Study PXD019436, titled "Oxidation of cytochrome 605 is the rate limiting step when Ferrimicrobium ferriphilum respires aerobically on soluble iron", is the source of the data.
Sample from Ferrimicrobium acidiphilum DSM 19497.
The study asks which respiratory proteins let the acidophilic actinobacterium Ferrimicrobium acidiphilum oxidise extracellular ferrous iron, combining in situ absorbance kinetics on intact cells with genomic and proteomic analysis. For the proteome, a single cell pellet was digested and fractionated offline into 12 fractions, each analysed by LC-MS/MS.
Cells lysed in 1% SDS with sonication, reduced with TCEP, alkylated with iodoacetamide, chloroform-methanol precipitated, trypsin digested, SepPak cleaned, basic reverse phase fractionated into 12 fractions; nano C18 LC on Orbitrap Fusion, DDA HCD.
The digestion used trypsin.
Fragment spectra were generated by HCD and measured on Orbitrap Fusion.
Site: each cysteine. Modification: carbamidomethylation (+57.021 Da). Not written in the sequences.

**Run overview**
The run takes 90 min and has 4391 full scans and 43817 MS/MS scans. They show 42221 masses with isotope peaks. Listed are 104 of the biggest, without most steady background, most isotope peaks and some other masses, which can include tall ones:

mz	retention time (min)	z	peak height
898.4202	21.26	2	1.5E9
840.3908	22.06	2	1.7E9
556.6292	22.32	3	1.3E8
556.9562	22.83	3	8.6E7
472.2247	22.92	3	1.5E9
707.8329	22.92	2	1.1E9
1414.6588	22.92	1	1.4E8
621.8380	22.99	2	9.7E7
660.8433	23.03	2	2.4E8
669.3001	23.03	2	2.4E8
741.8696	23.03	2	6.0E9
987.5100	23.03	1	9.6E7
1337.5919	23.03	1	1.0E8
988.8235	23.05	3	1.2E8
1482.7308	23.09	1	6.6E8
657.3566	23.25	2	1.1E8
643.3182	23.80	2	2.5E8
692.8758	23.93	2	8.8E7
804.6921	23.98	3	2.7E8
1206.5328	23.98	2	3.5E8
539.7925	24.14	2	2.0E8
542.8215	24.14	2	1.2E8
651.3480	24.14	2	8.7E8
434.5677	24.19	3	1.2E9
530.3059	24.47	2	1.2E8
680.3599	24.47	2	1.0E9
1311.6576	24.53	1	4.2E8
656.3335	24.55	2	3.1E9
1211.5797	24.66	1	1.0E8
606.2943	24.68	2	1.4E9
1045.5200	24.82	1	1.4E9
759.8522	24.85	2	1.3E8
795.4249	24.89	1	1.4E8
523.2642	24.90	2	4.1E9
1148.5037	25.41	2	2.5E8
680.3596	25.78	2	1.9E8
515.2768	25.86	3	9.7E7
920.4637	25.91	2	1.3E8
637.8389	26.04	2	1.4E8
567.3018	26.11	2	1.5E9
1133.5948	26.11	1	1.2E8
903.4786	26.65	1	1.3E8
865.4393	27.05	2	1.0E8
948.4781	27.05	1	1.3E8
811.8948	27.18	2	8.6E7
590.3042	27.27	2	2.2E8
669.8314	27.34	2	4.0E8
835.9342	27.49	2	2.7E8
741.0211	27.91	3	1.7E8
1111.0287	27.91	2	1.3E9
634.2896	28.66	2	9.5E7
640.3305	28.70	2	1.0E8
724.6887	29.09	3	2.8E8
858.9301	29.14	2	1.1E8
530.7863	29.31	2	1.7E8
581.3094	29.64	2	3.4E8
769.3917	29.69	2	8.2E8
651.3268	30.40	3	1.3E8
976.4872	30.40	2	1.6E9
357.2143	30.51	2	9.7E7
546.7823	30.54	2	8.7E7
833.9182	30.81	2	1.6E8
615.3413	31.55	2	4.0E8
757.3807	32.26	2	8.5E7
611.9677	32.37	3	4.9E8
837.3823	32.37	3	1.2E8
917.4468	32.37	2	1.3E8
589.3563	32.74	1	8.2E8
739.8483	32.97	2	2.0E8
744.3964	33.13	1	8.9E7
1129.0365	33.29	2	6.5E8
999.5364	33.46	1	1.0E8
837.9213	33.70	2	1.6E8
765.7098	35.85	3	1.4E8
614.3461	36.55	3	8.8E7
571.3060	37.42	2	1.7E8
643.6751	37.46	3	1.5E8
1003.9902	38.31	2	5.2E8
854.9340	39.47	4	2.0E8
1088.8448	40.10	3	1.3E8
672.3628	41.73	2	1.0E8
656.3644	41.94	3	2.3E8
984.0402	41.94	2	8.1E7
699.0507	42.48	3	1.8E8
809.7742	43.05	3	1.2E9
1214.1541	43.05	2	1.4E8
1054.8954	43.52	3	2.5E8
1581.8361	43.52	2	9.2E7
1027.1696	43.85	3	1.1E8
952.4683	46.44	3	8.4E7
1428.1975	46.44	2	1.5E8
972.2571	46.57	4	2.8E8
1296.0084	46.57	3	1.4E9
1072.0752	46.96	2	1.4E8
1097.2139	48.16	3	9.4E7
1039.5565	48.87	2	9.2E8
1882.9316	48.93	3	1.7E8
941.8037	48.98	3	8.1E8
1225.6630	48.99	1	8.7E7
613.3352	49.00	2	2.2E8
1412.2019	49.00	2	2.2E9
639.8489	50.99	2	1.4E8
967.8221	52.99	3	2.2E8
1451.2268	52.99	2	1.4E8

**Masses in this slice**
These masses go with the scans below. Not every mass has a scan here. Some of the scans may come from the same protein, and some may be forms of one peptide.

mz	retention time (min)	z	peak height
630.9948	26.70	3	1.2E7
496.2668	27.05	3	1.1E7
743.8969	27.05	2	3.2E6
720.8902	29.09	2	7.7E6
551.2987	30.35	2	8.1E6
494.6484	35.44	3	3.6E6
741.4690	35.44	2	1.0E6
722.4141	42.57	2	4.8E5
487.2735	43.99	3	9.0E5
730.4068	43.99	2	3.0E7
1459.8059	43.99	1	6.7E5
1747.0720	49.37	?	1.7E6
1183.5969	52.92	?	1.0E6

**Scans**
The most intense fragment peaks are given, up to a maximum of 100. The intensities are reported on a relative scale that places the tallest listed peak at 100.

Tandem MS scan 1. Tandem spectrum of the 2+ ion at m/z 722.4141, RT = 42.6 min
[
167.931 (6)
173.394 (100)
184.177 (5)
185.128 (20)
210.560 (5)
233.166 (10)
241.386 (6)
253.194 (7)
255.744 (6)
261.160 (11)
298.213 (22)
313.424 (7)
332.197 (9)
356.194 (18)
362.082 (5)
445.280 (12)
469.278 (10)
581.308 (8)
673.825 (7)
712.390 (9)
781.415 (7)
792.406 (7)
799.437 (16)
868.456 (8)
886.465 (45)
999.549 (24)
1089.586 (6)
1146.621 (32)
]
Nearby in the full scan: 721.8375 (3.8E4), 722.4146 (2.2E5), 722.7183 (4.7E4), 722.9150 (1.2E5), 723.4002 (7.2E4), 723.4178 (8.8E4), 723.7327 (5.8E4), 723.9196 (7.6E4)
What each peak is:
* 185.128 = b2
* 233.166 = internal IF-CO
* 261.160 = internal IF
* 298.213 = b3
* 356.194 = y3
* 445.280 = b4
* 469.278 = y4
* 712.390 = y7
* 781.415 = y8-H2O
* 799.437 = y8
* 868.456 = y9-H2O
* 886.465 = y9
* 999.549 = y10
* 1146.621 = y11
Shortlist:
* ALIFLSSGSVIHSL 0.99

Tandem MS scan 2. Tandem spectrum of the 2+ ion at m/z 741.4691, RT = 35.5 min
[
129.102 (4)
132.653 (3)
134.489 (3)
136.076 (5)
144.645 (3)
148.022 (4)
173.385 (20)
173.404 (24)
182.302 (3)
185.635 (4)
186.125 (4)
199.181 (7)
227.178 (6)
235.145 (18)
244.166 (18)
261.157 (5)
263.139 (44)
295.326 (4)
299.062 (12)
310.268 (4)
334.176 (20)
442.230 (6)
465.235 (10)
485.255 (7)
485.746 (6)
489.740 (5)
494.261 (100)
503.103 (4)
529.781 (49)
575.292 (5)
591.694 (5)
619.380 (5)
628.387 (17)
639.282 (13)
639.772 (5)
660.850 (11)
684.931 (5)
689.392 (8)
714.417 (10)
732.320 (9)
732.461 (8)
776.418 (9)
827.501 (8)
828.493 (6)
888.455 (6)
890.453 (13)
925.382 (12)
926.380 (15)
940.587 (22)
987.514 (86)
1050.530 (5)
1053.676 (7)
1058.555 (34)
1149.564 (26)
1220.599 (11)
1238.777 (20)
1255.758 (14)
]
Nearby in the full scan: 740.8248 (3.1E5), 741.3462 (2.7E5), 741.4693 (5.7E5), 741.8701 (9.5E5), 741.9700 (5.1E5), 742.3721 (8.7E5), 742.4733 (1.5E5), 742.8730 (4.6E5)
What each peak is:
* 129.102 = y1-H2O
* 199.181 = a2
* 227.178 = b2
* 244.166 = y2
* 619.380 = y11-H2O 2+
* 628.387 = y11 2+
* 684.931 = y12 2+
* 714.417 = y6
* 732.461 = p-H2O 2+
* 827.501 = y7
* 940.587 = y8
* 1053.676 = y9
* 1238.777 = b11
* 1255.758 = y11
Shortlist:
* LLTTILLNDKLPK 0.99

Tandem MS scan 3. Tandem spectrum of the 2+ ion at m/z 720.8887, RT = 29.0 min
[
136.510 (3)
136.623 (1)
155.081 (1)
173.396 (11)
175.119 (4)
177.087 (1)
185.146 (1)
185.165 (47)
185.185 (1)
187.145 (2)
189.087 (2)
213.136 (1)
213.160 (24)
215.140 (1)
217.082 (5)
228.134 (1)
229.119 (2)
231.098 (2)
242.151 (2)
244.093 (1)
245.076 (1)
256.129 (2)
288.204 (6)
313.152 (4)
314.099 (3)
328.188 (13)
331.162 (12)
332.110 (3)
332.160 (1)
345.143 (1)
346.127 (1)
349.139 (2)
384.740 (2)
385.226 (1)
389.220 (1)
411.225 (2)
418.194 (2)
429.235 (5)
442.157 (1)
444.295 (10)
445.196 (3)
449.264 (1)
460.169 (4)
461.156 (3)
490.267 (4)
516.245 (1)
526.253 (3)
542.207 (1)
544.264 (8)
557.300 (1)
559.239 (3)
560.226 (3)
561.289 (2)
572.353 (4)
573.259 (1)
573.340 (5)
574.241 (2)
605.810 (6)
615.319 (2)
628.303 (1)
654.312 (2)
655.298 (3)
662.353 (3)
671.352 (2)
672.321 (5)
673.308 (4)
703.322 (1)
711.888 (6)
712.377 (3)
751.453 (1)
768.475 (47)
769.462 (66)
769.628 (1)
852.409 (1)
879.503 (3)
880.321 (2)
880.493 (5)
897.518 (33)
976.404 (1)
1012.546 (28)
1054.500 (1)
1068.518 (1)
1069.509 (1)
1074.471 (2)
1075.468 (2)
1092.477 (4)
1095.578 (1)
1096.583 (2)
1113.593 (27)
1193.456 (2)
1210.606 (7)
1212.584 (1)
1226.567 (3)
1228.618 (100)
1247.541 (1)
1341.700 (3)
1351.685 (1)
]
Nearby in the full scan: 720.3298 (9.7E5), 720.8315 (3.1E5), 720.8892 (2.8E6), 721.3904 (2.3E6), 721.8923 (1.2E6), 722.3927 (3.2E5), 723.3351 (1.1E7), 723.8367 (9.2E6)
What each peak is:
* 175.119 = y1
* 185.165 = a2
* 189.087 = internal DT-CO
* 213.160 = b2
* 217.082 = internal DT
* 229.119 = internal ID
* 244.093 = internal DQ
* 288.204 = y2
* 314.099 = internal DTD-H2O
* 328.188 = b3
* 332.110 = internal DTD
* 345.143 = internal TDQ
* 411.225 = b4-H2O
* 429.235 = b4
* 444.295 = y4
* 445.196 = internal IDTD
* 449.264 = y8 2+
* 460.169 = internal DTDQ
* 526.253 = b5-H2O
* 544.264 = b5
* 557.300 = y10 2+
* 573.340 = y5
* 605.810 = y11-H2O 2+
* 654.312 = b6-H2O
* 655.298 = b6-NH3
* 662.353 = y12-H2O 2+
* 671.352 = y12 2+
* 672.321 = b6
* 711.888 = p-H2O 2+
* 712.377 = p-NH3 2+
* 769.462 = y7
* 880.493 = y8-NH3
* 897.518 = y8
* 1012.546 = y9
* 1054.500 = b10
* 1095.578 = y10-H2O
* 1096.583 = y10-H2O isotope
* 1113.593 = y10
* 1210.606 = y11-H2O
* 1228.618 = y11
* 1341.700 = y12
Shortlist:
* VIDTDQPVQ(+0.98)GVIR 0.80
* VIDTDQ(+0.98)PVQGVIR 0.10

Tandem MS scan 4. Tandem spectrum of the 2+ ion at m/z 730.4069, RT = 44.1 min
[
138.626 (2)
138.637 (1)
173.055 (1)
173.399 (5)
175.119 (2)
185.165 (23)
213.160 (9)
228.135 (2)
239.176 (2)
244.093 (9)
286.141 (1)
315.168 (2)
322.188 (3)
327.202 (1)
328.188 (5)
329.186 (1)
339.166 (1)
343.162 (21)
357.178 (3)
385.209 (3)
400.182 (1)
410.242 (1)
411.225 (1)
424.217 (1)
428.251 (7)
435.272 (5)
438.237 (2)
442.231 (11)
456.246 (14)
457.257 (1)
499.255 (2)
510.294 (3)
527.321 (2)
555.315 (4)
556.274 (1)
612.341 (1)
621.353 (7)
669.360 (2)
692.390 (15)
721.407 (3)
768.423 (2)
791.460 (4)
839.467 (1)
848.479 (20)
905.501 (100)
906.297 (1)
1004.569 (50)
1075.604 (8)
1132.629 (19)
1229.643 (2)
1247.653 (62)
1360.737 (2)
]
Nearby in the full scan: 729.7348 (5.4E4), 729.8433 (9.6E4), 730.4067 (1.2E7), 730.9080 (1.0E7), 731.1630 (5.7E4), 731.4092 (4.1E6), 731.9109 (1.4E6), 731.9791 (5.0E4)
What each peak is:
* 173.055 = internal DG
* 175.119 = y1
* 185.165 = a2
* 213.160 = b2
* 228.135 = internal GAV
* 244.093 = internal DGA
* 286.141 = internal IDG
* 322.188 = y2
* 328.188 = b3
* 343.162 = internal DGAV
* 357.178 = internal IDGA
* 385.209 = b4
* 428.251 = a5
* 435.272 = y3
* 438.237 = b5-H2O
* 456.246 = b5
* 527.321 = a6
* 555.315 = b6
* 612.341 = b7
* 621.353 = y4
* 669.360 = b8
* 692.390 = y5
* 721.407 = p-H2O 2+
* 768.423 = b9
* 791.460 = y6
* 839.467 = b10
* 848.479 = y7
* 905.501 = y8
* 1004.569 = y9
* 1075.604 = y10
* 1132.629 = y11
* 1229.643 = y12-H2O
* 1247.653 = y12
* 1360.737 = y13
Shortlist:
* VIDGAVGGVAWLFR 0.99

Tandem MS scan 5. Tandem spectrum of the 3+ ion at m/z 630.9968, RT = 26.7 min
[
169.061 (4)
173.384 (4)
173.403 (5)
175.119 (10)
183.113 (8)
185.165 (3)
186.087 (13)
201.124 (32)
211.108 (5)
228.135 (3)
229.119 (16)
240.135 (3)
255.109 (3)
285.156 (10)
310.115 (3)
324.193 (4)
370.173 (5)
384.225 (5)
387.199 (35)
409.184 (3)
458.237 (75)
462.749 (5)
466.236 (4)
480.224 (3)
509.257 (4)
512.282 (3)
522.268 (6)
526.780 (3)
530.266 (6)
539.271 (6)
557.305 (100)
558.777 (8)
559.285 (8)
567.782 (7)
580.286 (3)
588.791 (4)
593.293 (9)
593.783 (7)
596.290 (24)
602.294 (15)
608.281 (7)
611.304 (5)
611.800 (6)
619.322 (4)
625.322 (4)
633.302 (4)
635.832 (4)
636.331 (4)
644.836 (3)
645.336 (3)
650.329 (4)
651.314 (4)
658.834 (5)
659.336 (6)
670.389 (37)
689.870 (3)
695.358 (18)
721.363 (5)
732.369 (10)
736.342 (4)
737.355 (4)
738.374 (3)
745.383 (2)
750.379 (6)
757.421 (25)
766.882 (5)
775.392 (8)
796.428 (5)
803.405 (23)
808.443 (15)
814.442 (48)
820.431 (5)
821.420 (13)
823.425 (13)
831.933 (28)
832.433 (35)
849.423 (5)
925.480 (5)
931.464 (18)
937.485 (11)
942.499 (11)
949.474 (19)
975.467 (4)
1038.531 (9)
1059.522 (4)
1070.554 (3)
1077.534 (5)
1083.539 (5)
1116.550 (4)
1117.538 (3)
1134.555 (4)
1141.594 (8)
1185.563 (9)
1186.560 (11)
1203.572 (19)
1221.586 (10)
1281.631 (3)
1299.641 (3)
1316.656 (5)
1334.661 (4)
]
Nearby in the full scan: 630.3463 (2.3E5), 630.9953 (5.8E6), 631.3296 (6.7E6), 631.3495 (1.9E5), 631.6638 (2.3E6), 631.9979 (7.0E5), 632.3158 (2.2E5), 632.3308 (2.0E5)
What each peak is:
* 175.119 = y1
* 186.087 = internal QG
* 201.124 = a2
* 211.108 = b2-H2O
* 229.119 = b2
* 310.115 = internal GDH
* 324.193 = b3-H2O
* 370.173 = y3-NH3
* 387.199 = y3
* 409.184 = internal GDHV
* 458.237 = y4
* 462.749 = y9-H2O 2+
* 466.236 = b9-H2O 2+
* 526.780 = y10-H2O 2+
* 530.266 = b10-H2O 2+
* 539.271 = b10 2+
* 557.305 = y5
* 558.777 = b11-H2O 2+
* 567.782 = b11 2+
* 602.294 = b12-H2O 2+
* 625.322 = p-NH3 3+
* 633.302 = b6-H2O
* 651.314 = b6
* 658.834 = b13-H2O 2+
* 659.336 = b13-H2O 2+ isotope
* 670.389 = y6
* 732.369 = b7-H2O
* 738.374 = y14-NH3 2+
* 750.379 = b7
* 757.421 = y7
* 766.882 = y15-NH3 2+
* 775.392 = y15 2+
* 796.428 = y8-H2O
* 803.405 = b8-H2O
* 814.442 = y8
* 821.420 = b8
* 823.425 = y16-NH3 2+
* 831.933 = y16 2+
* 832.433 = y16 2+ isotope
* 925.480 = y9-NH3
* 931.464 = b9-H2O
* 942.499 = y9
* 949.474 = b9
* 1059.522 = b10-H2O
* 1070.554 = y10
* 1077.534 = b10
* 1116.550 = b11-H2O
* 1117.538 = b11-NH3
* 1134.555 = b11
* 1141.594 = y11
* 1203.572 = b12-H2O
* 1221.586 = b12
* 1316.656 = b13-H2O
* 1334.661 = b13
Shortlist:
* EVLGDHVAQQGSLVAPDR 0.99

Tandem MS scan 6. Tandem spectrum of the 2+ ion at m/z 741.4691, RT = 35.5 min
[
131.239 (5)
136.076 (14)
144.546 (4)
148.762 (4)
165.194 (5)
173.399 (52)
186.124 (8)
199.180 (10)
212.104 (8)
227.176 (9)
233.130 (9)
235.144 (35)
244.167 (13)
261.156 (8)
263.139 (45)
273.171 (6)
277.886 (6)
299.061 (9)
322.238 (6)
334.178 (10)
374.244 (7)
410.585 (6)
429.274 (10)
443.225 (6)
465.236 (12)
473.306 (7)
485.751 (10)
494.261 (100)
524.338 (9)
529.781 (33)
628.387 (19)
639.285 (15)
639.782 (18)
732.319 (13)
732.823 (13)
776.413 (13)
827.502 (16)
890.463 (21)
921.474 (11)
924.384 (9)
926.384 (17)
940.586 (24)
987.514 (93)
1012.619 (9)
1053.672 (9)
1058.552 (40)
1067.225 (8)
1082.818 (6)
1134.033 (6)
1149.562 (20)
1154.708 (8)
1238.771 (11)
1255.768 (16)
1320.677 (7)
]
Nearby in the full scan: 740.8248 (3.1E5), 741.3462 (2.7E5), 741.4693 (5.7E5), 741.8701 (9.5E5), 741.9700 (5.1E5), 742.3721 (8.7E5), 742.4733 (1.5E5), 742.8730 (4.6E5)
The same precursor as scan 2 and at about the same time. The peaks in common include that scan's b2, b11, y2, y7, y8, y9, y11 and y11 2+.
What each peak is:
* 199.180 = a2
* 227.176 = b2
* 244.167 = y2
* 429.274 = b4
* 628.387 = y11 2+
* 827.502 = y7
* 940.586 = y8
* 1053.672 = y9
* 1238.771 = b11
* 1255.768 = y11
Shortlist:
* LLTTILLNDKLPK 0.99

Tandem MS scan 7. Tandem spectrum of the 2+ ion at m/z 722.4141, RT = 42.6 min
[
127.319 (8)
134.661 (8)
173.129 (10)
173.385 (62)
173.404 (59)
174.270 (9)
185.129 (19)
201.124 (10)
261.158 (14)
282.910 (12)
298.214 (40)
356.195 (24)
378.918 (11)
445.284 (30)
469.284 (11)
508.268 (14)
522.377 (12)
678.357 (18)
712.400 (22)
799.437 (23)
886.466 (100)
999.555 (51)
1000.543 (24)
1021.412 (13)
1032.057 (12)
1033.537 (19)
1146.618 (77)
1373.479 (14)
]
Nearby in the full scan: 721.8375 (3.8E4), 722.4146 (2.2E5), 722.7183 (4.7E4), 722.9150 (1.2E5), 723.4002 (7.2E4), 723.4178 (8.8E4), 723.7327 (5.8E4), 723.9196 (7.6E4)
The same precursor as scan 1 and at about the same time. Shared peaks include that scan's b4, y3, y4, y7, y8, y9, y10 and y11.
What each peak is:
* 185.129 = b2
* 201.124 = y2-H2O
* 298.214 = b3
* 356.195 = y3
* 445.284 = b4
* 469.284 = y4
* 712.400 = y7
* 799.437 = y8
* 886.466 = y9
* 999.555 = y10
* 1146.618 = y11
Shortlist:
* ALIFLSSGSVIHSL 0.99

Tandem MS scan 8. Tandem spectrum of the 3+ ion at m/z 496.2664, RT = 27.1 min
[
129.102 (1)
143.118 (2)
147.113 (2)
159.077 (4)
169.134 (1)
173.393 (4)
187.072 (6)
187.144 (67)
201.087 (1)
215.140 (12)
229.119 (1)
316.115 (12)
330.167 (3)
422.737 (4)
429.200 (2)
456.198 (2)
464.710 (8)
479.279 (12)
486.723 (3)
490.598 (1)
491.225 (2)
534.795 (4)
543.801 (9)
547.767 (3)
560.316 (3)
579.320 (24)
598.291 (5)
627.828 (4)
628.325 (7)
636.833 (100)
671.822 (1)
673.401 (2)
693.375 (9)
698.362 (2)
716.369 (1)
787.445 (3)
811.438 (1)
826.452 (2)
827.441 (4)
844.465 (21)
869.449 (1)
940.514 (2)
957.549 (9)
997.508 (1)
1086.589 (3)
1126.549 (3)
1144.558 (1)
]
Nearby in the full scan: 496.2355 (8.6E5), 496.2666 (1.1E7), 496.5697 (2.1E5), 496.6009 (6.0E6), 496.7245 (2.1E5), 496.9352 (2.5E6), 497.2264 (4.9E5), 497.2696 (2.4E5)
What each peak is:
* 129.102 = y1-H2O
* 147.113 = y1
* 159.077 = internal DA-CO
* 187.072 = internal DA
* 187.144 = a2
* 201.087 = internal AE
* 215.140 = b2
* 229.119 = internal LD
* 316.115 = internal DAE
* 330.167 = b3
* 422.737 = y7 2+
* 429.200 = internal LDAE
* 479.279 = y8 2+
* 534.795 = y9-H2O 2+
* 543.801 = y9 2+
* 560.316 = y4
* 579.320 = y10 2+
* 627.828 = y11-H2O 2+
* 628.325 = y11-NH3 2+
* 636.833 = y11 2+
* 673.401 = y5
* 693.375 = y12 2+
* 787.445 = y6
* 826.452 = y7-H2O
* 827.441 = y7-NH3
* 844.465 = y7
* 957.549 = y8
* 1086.589 = y9
Shortlist:
* TLDAELGNLRQEK 0.99

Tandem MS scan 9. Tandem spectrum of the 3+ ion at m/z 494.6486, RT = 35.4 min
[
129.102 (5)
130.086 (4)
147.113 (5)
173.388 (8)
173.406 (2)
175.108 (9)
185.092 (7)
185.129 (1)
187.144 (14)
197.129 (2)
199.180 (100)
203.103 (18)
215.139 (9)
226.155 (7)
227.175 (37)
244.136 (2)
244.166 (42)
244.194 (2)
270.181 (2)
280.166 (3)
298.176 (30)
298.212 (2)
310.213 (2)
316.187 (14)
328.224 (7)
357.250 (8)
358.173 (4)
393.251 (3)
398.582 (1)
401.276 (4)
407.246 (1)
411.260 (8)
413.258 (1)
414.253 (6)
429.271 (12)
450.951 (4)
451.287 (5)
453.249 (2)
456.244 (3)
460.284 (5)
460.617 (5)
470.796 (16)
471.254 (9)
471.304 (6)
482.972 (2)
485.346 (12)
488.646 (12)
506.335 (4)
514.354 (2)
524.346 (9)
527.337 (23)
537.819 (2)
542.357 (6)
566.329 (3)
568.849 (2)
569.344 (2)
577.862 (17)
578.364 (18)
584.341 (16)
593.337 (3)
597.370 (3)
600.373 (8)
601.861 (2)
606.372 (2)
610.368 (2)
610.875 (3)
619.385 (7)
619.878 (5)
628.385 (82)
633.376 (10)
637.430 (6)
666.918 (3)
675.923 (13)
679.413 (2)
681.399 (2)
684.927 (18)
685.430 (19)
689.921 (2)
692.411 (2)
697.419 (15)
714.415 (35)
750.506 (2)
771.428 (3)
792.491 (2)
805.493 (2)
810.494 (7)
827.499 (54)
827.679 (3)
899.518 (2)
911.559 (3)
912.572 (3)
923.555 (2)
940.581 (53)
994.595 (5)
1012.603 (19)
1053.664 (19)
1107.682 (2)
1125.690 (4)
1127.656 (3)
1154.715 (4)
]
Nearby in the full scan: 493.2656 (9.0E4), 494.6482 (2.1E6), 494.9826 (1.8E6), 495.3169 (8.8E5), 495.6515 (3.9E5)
Same neutral mass as scan 2, in a different charge state and at about the same time. Recurring here: that scan's b2, y2, y6, y7, y8, y9, y11 2+ and y12 2+.
What each peak is:
* 129.102 = y1-H2O
* 130.086 = y1-NH3
* 147.113 = y1
* 175.108 = internal TT-CO
* 185.092 = internal TT-H2O
* 187.144 = internal LT-CO
* 197.129 = internal LT-H2O
* 199.180 = a2
* 203.103 = internal TT
* 215.139 = internal LT
* 226.155 = y2-H2O
* 227.175 = b2
* 244.166 = y2
* 298.176 = internal LTT-H2O
* 310.213 = b3-H2O
* 316.187 = internal LTT
* 328.224 = b3
* 357.250 = y3
* 358.173 = internal NDK
* 401.276 = a4
* 411.260 = b4-H2O
* 414.253 = y7 2+
* 429.271 = b4
* 456.244 = internal LLND
* 470.796 = y8 2+
* 471.254 = internal LNDK
* 485.346 = y4
* 488.646 = p-H2O 3+
* 524.346 = b5-H2O
* 527.337 = y9 2+
* 542.357 = b5
* 569.344 = y10-NH3 2+
* 577.862 = y10 2+
* 578.364 = y10 2+ isotope
* 600.373 = y5
* 619.385 = y11-H2O 2+
* 628.385 = y11 2+
* 637.430 = b6-H2O
* 675.923 = y12-H2O 2+
* 684.927 = y12 2+
* 685.430 = y12 2+ isotope
* 714.415 = y6
* 750.506 = b7-H2O
* 827.499 = y7
* 923.555 = y8-NH3
* 940.581 = y8
* 1053.664 = y9
* 1107.682 = b10-H2O
* 1125.690 = b10
* 1154.715 = y10
Shortlist:
* LLTTILLNDKLPK 0.99

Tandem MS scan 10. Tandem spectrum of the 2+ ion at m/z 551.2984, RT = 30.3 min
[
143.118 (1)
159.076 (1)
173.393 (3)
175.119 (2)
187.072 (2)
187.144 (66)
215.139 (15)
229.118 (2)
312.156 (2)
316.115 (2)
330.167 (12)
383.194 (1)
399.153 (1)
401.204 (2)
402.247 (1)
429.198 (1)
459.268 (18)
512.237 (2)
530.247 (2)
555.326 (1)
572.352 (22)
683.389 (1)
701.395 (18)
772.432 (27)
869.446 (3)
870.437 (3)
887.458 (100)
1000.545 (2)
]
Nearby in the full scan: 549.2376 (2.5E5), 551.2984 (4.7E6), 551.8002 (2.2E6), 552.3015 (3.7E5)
Against scan 8, this peptide measures about 385.20 Da lighter. Recurring here: that scan's b2 and b3. Shifted by that mass: that scan's y4 to 175.119 (y1 here), y6 to 402.247 (y3 here), y7 to 459.268 (y4 here), y8 to 572.352 (y5 here), y9 to 701.395 (y6 here).
What each peak is:
* 159.076 = internal DA-CO
* 175.119 = y1
* 187.072 = internal DA
* 187.144 = a2
* 215.139 = b2
* 229.118 = internal LD
* 312.156 = b3-H2O
* 316.115 = internal DAE
* 330.167 = b3
* 383.194 = b4-H2O
* 401.204 = b4
* 402.247 = y3
* 429.198 = internal LDAE
* 459.268 = y4
* 512.237 = b5-H2O
* 530.247 = b5
* 555.326 = y5-NH3
* 572.352 = y5
* 683.389 = y6-H2O
* 701.395 = y6
* 772.432 = y7
* 869.446 = y8-H2O
* 870.437 = y8-NH3
* 887.458 = y8
* 1000.545 = y9
Shortlist:
* TLDAELGNLR 0.99

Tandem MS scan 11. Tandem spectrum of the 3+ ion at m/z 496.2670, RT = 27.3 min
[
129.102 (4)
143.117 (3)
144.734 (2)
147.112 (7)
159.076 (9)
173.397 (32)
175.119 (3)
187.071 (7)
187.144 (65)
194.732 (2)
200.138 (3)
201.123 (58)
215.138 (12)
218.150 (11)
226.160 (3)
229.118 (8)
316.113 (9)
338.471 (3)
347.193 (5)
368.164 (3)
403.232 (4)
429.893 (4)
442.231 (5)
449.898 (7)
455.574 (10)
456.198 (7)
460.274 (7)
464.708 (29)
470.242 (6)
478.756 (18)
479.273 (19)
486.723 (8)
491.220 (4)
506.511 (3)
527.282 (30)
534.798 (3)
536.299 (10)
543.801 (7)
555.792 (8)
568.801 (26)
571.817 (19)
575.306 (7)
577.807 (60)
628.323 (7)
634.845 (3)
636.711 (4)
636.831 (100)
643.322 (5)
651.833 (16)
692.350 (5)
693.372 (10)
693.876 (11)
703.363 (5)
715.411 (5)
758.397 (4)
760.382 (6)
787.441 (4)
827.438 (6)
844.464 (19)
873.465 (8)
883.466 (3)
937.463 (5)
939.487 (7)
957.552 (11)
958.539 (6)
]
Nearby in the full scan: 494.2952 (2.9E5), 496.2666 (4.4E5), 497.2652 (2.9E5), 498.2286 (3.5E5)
Same precursor as scan 8 and at about the same time. Recurring here: that scan's y1, y6, y7, y8, y8 2+, y9 2+, y11 2+ and y12 2+.
What each peak is:
* 129.102 = y1-H2O
* 147.112 = y1
* 187.144 = a2
* 215.138 = b2
* 316.113 = internal DAE
* 479.273 = y8 2+
* 534.798 = y9-H2O 2+
* 543.801 = y9 2+
* 628.323 = y11-NH3 2+
* 636.831 = y11 2+
* 643.322 = b6
* 693.372 = y12 2+
* 693.876 = y12 2+ isotope
* 787.441 = y6
* 827.438 = y7-NH3
* 844.464 = y7
* 957.552 = y8
Shortlist:
* TLDAELGNLRQEK 0.99

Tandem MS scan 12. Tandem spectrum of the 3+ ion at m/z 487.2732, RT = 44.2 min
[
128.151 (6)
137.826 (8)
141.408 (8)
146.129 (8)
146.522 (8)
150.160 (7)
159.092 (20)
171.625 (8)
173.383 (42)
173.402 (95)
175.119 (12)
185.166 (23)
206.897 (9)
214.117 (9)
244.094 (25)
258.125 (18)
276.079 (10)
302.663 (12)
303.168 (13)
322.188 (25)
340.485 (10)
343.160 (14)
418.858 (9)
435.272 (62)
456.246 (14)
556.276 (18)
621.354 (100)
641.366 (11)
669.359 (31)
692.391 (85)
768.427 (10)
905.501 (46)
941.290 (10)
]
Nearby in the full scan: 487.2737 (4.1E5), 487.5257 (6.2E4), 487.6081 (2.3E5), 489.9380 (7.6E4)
Same neutral mass as scan 4, in a different charge state and at about the same time. Recurring here: that scan's b8, b9, y1, y2, y3, y4, y5 and y8.
What each peak is:
* 159.092 = immonium W
* 175.119 = y1
* 185.166 = a2
* 244.094 = internal DGA
* 258.125 = internal AW
* 302.663 = y4-NH3 2+
* 322.188 = y2
* 343.160 = internal DGAV
* 435.272 = y3
* 456.246 = b5
* 621.354 = y4
* 641.366 = a8
* 669.359 = b8
* 692.391 = y5
* 768.427 = b9
* 905.501 = y8
Shortlist:
* VIDGAVGGVAWLFR 0.99

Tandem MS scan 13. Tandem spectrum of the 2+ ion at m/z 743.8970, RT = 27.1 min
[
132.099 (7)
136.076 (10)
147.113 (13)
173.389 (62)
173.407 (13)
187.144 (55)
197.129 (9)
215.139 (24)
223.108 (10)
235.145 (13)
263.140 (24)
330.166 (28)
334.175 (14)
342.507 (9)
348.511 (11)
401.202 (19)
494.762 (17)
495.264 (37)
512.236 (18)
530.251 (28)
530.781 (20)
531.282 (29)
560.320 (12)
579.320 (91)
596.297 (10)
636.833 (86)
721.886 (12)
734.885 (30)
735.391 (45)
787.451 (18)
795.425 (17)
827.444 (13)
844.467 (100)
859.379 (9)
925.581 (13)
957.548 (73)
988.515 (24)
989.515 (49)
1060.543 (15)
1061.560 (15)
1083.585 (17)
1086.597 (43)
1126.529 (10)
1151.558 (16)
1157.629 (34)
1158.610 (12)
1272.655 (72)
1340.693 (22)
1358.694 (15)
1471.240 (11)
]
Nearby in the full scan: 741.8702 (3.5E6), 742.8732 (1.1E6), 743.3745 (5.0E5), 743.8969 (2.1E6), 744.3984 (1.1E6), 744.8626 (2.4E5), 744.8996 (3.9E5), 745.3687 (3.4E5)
The same neutral mass as scan 11, at another charge and at about the same time. Recurring here: scan 11's b2, y1, y6, y7, y8 and y11 2+.
What each peak is:
* 147.113 = y1
* 187.144 = a2
* 197.129 = b2-H2O
* 215.139 = b2
* 330.166 = b3
* 401.202 = b4
* 512.236 = b5-H2O
* 530.251 = b5
* 560.320 = y4
* 579.320 = y10 2+
* 636.833 = y11 2+
* 734.885 = p-H2O 2+
* 735.391 = p-NH3 2+
* 787.451 = y6
* 827.444 = y7-NH3
* 844.467 = y7
* 957.548 = y8
* 1083.585 = b10
* 1086.597 = y9
* 1157.629 = y10
* 1272.655 = y11
* 1340.693 = b12
Shortlist:
* TLDAELGNLRQEK 0.99

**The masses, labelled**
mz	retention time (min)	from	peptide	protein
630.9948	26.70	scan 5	EVLGDHVAQQGSLVAPDR	alaS
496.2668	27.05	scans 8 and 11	TLDAELGNLRQEK	alaS
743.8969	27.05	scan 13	TLDAELGNLRQEK	alaS
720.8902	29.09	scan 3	VIDTDQPVQ(+0.98)GVIR (site uncertain)	alaS
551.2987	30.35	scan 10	TLDAELGNLR	alaS
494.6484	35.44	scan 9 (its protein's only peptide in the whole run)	LLTTILLNDKLPK	Pvc16 N-terminal domain-containing protein (A0A0D8FQE4) (rests on one peptide)
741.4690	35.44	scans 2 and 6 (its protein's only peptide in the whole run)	LLTTILLNDKLPK	Pvc16 N-terminal domain-containing protein (A0A0D8FQE4) (rests on one peptide)
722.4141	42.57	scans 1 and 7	ALIFLSSGSVIHSL	nuoL
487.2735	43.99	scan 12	VIDGAVGGVAWLFR	nuoL
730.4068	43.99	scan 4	VIDGAVGGVAWLFR	nuoL
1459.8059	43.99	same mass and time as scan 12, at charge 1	VIDGAVGGVAWLFR	nuoL
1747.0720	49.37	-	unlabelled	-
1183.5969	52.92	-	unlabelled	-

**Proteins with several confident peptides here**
- Scans 1, 4, 7 and 12: 2 peptides of NADH-quinone oxidoreductase subunit L (nuoL, A0A0D8FYQ5). These scans cover residues 342-355 and 574-587 of its 625 residues.
- Scans 3, 5, 8, 10, 11 and 13: 4 peptides of Alanine--tRNA ligase (alaS, A0A0D8FXD1). These scans cover residues 506-518, 562-579 and 727-739 of its 855 residues.